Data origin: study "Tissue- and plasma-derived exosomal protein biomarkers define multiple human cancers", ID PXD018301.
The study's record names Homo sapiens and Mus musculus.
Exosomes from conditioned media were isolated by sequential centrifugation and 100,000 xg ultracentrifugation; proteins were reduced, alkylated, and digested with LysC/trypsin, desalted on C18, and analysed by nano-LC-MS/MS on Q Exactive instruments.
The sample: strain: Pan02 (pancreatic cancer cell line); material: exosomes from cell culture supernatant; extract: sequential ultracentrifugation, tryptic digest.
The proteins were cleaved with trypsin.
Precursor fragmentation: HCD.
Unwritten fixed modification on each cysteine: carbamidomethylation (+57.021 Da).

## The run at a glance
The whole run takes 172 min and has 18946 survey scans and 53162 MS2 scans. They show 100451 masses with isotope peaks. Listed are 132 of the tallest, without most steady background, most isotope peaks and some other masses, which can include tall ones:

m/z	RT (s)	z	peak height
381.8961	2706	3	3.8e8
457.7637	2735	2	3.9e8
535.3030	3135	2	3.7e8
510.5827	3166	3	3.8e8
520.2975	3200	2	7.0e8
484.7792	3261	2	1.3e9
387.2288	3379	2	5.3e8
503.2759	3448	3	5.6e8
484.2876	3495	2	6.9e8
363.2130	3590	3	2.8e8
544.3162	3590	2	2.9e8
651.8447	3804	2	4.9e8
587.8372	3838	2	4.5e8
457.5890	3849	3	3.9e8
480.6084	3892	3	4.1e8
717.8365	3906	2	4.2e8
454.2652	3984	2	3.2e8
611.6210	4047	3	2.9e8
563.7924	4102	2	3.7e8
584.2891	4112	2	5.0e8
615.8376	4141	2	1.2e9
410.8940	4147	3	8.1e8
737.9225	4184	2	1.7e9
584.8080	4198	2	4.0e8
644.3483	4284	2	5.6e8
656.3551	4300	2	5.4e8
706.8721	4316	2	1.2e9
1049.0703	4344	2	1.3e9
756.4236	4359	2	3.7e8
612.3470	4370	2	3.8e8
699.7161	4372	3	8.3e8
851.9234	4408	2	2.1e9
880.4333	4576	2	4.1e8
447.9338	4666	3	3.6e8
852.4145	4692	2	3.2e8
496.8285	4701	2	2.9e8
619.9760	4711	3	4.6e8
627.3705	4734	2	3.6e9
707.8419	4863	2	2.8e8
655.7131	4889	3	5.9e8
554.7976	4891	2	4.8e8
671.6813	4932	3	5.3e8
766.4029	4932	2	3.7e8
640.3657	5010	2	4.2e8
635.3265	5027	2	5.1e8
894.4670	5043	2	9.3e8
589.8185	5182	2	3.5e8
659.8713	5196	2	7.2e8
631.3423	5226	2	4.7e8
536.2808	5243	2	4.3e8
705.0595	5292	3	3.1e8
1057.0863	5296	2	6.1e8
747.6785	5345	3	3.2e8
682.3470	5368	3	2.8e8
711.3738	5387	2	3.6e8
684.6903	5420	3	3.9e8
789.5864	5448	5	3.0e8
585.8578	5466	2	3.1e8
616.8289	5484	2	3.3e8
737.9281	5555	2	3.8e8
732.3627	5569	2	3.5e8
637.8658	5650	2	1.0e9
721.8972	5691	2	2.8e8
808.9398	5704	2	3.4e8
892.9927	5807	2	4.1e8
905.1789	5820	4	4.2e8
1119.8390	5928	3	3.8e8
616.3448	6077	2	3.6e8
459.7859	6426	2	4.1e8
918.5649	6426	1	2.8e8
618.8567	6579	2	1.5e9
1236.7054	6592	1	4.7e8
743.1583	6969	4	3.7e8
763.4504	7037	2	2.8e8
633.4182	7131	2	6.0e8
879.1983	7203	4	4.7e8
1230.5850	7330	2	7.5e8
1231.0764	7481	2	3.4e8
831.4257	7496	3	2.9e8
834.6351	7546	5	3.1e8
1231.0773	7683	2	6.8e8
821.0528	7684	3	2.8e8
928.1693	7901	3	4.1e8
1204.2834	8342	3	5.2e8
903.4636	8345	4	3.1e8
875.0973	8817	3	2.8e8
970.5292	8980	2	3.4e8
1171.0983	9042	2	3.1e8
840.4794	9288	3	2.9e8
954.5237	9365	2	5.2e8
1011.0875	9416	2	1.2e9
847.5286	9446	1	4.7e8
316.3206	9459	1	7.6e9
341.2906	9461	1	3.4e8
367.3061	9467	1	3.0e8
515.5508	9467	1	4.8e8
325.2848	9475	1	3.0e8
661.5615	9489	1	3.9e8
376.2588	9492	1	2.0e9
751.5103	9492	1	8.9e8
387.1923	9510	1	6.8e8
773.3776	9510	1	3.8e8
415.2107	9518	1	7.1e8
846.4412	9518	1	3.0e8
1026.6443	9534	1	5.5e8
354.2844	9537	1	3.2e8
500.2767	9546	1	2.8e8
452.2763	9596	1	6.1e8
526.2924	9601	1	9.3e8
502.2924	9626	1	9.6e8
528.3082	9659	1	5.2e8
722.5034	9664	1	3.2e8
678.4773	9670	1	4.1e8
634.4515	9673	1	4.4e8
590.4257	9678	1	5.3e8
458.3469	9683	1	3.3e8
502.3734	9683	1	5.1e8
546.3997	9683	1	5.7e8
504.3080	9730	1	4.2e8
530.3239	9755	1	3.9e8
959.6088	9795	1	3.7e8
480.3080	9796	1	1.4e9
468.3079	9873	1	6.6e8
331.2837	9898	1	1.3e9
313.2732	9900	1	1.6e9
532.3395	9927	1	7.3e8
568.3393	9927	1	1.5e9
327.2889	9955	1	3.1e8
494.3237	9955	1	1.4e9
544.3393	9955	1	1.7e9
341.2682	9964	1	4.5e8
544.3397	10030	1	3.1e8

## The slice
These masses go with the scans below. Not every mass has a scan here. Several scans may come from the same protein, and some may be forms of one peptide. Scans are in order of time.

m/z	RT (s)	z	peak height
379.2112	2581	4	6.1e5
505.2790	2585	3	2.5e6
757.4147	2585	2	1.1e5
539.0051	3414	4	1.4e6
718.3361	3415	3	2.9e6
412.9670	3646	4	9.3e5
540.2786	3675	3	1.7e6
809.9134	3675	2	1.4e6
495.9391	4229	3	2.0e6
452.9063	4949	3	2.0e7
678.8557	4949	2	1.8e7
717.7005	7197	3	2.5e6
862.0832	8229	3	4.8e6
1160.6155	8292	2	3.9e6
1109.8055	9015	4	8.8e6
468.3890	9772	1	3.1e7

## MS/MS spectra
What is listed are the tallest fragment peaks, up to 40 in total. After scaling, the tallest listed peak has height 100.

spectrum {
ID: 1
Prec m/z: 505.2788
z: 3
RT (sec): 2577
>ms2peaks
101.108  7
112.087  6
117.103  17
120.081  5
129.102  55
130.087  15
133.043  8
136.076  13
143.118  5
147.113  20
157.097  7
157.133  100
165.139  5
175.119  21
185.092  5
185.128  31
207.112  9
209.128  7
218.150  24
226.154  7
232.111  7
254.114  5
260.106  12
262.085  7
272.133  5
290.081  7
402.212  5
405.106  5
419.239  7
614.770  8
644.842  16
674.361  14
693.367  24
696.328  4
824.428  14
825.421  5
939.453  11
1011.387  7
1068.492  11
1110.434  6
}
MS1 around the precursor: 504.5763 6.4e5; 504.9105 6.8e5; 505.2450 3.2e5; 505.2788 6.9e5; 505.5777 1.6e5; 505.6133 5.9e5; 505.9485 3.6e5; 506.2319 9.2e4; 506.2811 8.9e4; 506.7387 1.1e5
Assignments: a(1) 101.11, immonium R-NH3 112.09, immonium F 120.08, b(3)(2+) 157.10, y(1) 175.12, b(2)-NH3 209.13, b(2) 226.15, y(3)-NH3 402.21, y(3) 419.24, y(12)(2+) 644.84, y(6) 674.36, y(13)(2+) 693.37
Call: KPSSLGNRPSAPFR
Match probability: 90%
Runners-up: nothing close
Source protein: G-protein coupled receptor family C group 5 member B (Gprc5b, Q923Z0)

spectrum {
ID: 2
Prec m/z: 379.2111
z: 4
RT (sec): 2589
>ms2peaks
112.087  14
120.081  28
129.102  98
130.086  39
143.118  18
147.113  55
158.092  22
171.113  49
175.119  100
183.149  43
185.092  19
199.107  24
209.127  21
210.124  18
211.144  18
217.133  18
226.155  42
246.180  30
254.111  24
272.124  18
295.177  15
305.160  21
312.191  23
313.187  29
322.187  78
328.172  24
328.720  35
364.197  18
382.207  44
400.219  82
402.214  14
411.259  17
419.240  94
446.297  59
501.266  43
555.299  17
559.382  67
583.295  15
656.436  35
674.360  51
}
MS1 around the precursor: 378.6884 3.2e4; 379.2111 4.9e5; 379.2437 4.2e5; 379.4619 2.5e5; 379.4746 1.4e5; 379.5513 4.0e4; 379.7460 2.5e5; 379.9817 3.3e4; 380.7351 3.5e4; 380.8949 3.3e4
Same neutral mass as scan 1, in a different charge state and at about the same time. The peaks in common include that scan's b(2), y(1), y(3) and y(6).
Assignments: immonium R-NH3 112.09, immonium F 120.08, int(LG-CO) 143.12, y(1)-NH3 158.09, int(LG) 171.11, y(1) 175.12, int(PS) 185.09, b(2)-NH3 209.13, y(3)(2+) 210.12, b(2) 226.16, int(PSS-H2O) 254.11, int(PSS) 272.12, b(3)-H2O 295.18, y(2)-NH3 305.16, b(3) 313.19, y(2) 322.19, int(GNR) 328.17, b(4)-H2O 382.21, b(4) 400.22, y(3)-NH3 402.21, y(3) 419.24, y(9)(2+) 501.27, y(6) 674.36
Call: KPSSLGNRPSAPFR
Match probability: 99%
Runners-up: nothing close
Source protein: G-protein coupled receptor family C group 5 member B (Gprc5b, Q923Z0)

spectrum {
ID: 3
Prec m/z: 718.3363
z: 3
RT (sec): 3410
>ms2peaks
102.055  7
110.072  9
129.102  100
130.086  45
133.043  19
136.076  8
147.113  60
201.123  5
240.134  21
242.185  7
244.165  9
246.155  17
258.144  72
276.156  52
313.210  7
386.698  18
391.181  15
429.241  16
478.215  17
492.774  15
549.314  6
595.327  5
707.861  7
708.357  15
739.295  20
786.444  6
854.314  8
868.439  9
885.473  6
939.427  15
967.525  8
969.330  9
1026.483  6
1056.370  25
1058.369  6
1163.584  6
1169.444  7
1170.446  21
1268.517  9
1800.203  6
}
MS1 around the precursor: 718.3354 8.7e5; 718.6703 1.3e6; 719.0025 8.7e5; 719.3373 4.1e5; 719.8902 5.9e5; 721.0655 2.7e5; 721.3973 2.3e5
Assignments: immonium E 102.06, y(1)-H2O 129.10, y(1)-NH3 130.09, immonium C(cam) 133.04, y(1) 147.11, int(LS) 201.12, y(2)-H2O 258.14, y(2) 276.16, b(2) 313.21, b(6)(2+) 386.70, y(3) 391.18, y(4) 478.22, b(8)(2+) 492.77, b(9)(2+) 549.31, b(5)-NH3 595.33, b(12)(2+) 707.86, y(6) 739.30, y(7) 854.31, b(7)-NH3 868.44, b(7) 885.47, b(16)(2+) 939.43, b(8)-NH3 967.53, y(8) 969.33, y(9) 1056.37, y(10) 1169.44, y(11) 1268.52
Call: RREAVCIVLSDDTCSDEK
Match probability: 99%
Runners-up: nothing close
Source protein: Transitional endoplasmic reticulum ATPase (Vcp, Q01853)

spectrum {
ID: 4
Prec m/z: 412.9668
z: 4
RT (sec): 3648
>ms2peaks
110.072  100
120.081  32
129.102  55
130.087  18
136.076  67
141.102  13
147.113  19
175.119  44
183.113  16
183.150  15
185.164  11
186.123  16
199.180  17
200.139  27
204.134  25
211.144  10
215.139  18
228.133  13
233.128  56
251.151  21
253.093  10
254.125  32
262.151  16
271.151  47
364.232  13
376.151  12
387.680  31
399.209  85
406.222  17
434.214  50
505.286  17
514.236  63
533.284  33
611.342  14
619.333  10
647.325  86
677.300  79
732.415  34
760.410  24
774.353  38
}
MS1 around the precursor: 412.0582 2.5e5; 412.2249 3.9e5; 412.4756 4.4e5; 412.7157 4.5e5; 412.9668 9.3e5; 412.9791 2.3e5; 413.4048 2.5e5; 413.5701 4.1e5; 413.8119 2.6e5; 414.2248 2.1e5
Assignments: immonium H 110.07, immonium Y 136.08, y(1) 175.12, int(LP-CO) 183.15, int(NI-CO) 200.14, int(LP) 211.14, int(NI) 228.13, int(DH) 253.09, b(2)-NH3 254.13, y(2) 262.15, b(2) 271.15, int(PYD) 376.15, y(6)(2+) 387.68, y(3) 399.21, a(3) 406.22, b(3) 434.21, a(4) 505.29, y(4) 514.24, b(4) 533.28, a(5) 619.33, b(5) 647.33, y(5) 677.30, a(6) 732.42, b(6) 760.41, y(6) 774.35
Call: NRYVNILPYDHSR isolated at M+2
Match probability: 99%
Runners-up: nothing close
Source protein: Receptor-type tyrosine-protein phosphatase alpha (PTPRA, P18433, Homo sapiens)

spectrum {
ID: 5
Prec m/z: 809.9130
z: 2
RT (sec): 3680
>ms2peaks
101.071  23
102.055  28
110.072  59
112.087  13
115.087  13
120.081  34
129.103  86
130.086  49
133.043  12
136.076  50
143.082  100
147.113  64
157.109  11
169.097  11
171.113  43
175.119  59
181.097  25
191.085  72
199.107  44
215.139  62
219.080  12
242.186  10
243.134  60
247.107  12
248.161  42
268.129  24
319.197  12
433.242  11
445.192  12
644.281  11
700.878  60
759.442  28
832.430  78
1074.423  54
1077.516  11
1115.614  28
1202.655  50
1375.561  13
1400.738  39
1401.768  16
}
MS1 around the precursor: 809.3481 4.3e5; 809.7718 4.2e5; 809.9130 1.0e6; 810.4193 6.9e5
Assignments: immonium R-NH3 112.09, y(1)-H2O 129.10, y(1)-NH3 130.09, y(1) 147.11, a(2) 191.09, b(2) 219.08, y(2) 248.16, y(3) 319.20, y(4) 433.24, y(14)(2+) 700.88, y(7) 759.44, y(11) 1115.61, y(12) 1202.66, y(14) 1400.74
Call: SMPTSGALDRVANATK
Match probability: 99%
Runners-up: nothing close
Source protein: Phosphoglucomutase-1 (Pgm1, Q9D0F9)

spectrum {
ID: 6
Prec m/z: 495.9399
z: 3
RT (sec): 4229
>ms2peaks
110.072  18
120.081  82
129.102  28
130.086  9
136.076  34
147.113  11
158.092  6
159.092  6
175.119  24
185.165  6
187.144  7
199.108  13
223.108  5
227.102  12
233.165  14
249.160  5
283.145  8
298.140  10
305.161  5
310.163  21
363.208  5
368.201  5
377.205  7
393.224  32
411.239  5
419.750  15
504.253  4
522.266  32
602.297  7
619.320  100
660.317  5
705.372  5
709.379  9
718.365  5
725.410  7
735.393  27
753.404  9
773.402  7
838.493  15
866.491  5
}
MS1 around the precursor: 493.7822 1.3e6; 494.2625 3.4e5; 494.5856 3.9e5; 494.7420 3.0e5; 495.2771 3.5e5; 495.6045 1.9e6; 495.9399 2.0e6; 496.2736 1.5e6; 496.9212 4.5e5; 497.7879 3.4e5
Assignments: immonium F 120.08, immonium Y 136.08, y(1)-NH3 158.09, y(1) 175.12, int(PE-CO) 199.11, int(PE) 227.10, int(PEA) 298.14, y(2)-NH3 305.16, y(5)(2+) 310.16, b(6)-H2O(2+) 368.20, b(6)(2+) 377.21, y(3) 393.22, y(4)-H2O 504.25, y(4) 522.27, y(5)-NH3 602.30, y(5) 619.32, a(6) 725.41, b(6)-H2O 735.39, b(6) 753.40, a(7) 838.49, b(7) 866.49
Call: KYRGFTIPEAFR isolated at M+1
Match probability: 90%
Runners-up: nothing close
Source protein: Chloride intracellular channel protein 1 (Clic1, Q9Z1Q5)

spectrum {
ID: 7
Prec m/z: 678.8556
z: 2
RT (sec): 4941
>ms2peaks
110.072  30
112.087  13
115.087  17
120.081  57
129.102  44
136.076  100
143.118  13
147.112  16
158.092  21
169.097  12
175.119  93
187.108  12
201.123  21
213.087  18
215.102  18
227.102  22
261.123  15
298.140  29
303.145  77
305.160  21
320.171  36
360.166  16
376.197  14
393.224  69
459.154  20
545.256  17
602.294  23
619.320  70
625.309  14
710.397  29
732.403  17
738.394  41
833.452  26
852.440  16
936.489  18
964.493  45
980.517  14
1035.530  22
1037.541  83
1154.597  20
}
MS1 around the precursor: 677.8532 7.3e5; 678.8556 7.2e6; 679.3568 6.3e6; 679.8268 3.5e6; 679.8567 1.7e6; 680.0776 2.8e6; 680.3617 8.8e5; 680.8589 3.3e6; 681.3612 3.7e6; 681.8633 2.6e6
Assignments: immonium R-NH3 112.09, immonium F 120.08, immonium Y 136.08, y(1)-NH3 158.09, y(1) 175.12, int(PE) 227.10, int(PEA) 298.14, b(2)-NH3 303.15, y(2)-NH3 305.16, b(2) 320.17, b(3)-NH3 360.17, y(3)-NH3 376.20, y(3) 393.22, y(5)-NH3 602.29, y(5) 619.32, b(5) 625.31, a(6) 710.40, y(6) 732.40, b(6) 738.39, y(7) 833.45, a(8) 936.49, b(8) 964.49, y(8) 980.52, b(9) 1035.53, y(9) 1037.54
Call: YRGFTIPEAFR
Match probability: 99%
Runners-up: nothing close
Source protein: Chloride intracellular channel protein 1 (Clic1, Q9Z1Q5)

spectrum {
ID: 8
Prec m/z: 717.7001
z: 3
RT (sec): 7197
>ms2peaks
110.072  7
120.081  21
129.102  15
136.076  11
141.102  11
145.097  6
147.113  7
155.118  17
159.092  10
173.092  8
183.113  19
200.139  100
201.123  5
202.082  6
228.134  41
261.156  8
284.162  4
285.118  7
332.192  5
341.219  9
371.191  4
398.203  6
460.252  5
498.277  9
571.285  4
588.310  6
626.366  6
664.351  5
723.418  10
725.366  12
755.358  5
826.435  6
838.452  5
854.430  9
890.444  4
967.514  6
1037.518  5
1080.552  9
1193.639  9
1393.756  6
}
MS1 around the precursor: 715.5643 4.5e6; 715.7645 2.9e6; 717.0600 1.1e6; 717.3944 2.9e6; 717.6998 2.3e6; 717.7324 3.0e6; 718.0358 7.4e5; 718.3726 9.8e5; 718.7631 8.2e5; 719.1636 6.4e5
Assignments: immonium F 120.08, y(1)-H2O 129.10, y(1) 147.11, y(2)-H2O 200.14, y(2)-NH3 201.12, b(5) 498.28, b(7) 755.36, a(8) 826.44, b(8) 854.43, y(8) 890.44, b(9) 967.51, y(9) 1037.52
Call: ARQAAPCVLFFDELDSIAK
Match probability: 90%
Runners-up: nothing close
Source protein: Transitional endoplasmic reticulum ATPase (Vcp, Q01853)

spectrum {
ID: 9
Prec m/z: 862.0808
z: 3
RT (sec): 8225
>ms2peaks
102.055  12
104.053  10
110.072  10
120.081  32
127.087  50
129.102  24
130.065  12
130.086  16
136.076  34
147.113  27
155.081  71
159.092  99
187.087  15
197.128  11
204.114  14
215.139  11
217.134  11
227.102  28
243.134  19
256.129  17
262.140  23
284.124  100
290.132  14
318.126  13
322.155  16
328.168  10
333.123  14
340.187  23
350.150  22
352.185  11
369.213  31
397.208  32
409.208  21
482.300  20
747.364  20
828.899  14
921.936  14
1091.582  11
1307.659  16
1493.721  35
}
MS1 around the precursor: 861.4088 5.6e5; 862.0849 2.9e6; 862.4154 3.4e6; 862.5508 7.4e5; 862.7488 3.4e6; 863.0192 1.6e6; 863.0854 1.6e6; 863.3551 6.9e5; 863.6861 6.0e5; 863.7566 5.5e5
Assignments: immonium E 102.06, immonium M 104.05, immonium F 120.08, a(2) 127.09, y(1)-H2O 129.10, y(1)-NH3 130.09, y(1) 147.11, b(2) 155.08, immonium W 159.09, int(LT-H2O) 197.13, int(LT) 215.14, int(PE) 227.10, int(EL) 243.13, a(3) 256.13, y(2) 262.14, b(3) 284.12, int(PEL) 340.19, a(4) 369.21, b(4) 397.21, y(3) 409.21, y(13)(2+) 747.36, y(9) 1091.58, y(11) 1307.66, y(13) 1493.72
Call: GPELLTM(+15.99)WFGESEANVREIFDK
Match probability: 75%
Runners-up: GPELLTMW(+15.99)FGESEANVREIFDK 15%
The fragments leave the site open.
Source protein: Transitional endoplasmic reticulum ATPase (Vcp, Q01853)

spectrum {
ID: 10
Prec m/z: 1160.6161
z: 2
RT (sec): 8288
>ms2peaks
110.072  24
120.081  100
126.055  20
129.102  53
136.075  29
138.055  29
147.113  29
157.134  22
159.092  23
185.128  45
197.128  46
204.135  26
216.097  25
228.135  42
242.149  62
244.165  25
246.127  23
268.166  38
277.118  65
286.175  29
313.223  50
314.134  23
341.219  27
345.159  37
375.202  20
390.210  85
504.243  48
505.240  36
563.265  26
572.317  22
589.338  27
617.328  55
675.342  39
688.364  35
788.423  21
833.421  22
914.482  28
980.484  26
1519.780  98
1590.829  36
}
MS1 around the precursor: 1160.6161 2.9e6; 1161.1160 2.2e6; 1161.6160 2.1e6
Assignments: immonium F 120.08, y(1)-H2O 129.10, y(1) 147.11, a(2) 157.13, b(2) 185.13, int(AGV) 228.14, b(3) 242.15, y(2) 244.17, a(4) 313.22, int(PSE) 314.13, b(4) 341.22, int(AGVF) 375.20, a(6) 589.34, b(6) 617.33, y(7) 833.42, y(8) 980.48, y(13) 1519.78, y(14) 1590.83
Call: IAGVFEIAPSEILFCTLNTPK
Match probability: 99%
Runners-up: nothing close
Source protein: PDZ domain-containing protein GIPC2 (Gipc2, Q9Z2H7)

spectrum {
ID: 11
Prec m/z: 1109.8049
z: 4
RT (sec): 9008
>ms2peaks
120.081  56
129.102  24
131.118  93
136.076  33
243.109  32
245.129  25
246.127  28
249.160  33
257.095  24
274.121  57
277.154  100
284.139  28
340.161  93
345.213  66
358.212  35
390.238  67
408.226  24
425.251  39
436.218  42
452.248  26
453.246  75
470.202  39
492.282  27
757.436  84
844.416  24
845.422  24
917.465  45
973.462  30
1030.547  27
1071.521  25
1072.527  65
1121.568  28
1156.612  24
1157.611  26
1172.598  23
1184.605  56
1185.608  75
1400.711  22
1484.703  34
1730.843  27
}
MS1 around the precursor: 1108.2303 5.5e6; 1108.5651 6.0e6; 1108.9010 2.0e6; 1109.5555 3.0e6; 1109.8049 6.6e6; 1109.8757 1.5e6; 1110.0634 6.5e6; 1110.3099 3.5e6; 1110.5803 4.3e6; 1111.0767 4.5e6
Assignments: immonium F 120.08, y(1)-H2O 129.10, immonium Y 136.08, a(2) 246.13, b(2) 274.12, y(6) 757.44, y(7) 917.47, y(8) 1030.55
Call: LCPGGQLPFLLYGTEVHTDTNKIEEFLEAMLCPPRYPK isolated at M+2
Match probability: 55%
Runners-up: nothing close
Source protein: Chloride intracellular channel protein 1 (Clic1, Q9Z1Q5), if the peptide is right

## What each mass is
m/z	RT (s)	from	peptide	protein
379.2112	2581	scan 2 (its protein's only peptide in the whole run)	KPSSLGNRPSAPFR	Gprc5b (rests on one peptide)
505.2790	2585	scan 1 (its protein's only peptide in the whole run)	KPSSLGNRPSAPFR	Gprc5b (rests on one peptide)
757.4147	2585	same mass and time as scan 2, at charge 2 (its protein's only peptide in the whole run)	KPSSLGNRPSAPFR	Gprc5b (rests on one peptide)
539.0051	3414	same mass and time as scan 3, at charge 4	RREAVCIVLSDDTCSDEK	Vcp
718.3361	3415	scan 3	RREAVCIVLSDDTCSDEK	Vcp
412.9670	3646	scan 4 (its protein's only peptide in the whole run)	NRYVNILPYDHSR isolated at M+2	PTPRA (rests on one peptide)
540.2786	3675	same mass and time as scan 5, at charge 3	SMPTSGALDRVANATK	Pgm1
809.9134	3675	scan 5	SMPTSGALDRVANATK	Pgm1
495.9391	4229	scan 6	KYRGFTIPEAFR isolated at M+1	Clic1
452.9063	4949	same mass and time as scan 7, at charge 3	YRGFTIPEAFR	Clic1
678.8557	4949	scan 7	YRGFTIPEAFR	Clic1
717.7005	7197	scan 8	ARQAAPCVLFFDELDSIAK	Vcp
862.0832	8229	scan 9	GPELLTM(+15.99)WFGESEANVREIFDK (site uncertain)	Vcp
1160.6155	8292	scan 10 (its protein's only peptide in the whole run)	IAGVFEIAPSEILFCTLNTPK	Gipc2 (rests on one peptide)
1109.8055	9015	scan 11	LCPGGQLPFLLYGTEVHTDTNKIEEFLEAMLCPPRYPK isolated at M+2 (uncertain)	Clic1, if the peptide is right
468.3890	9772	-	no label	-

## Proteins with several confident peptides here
- Scans 3, 8 and 9: 3 peptides of Transitional endoplasmic reticulum ATPase (Vcp, Q01853). These scans cover residues 64-81 and 544-584 of its 806 residues.
- Scans 6 and 7: 2 peptides of Chloride intracellular channel protein 1 (Clic1, Q9Z1Q5). These scans cover residues 193-204 of its 241 residues. Scan 11 may belong here too.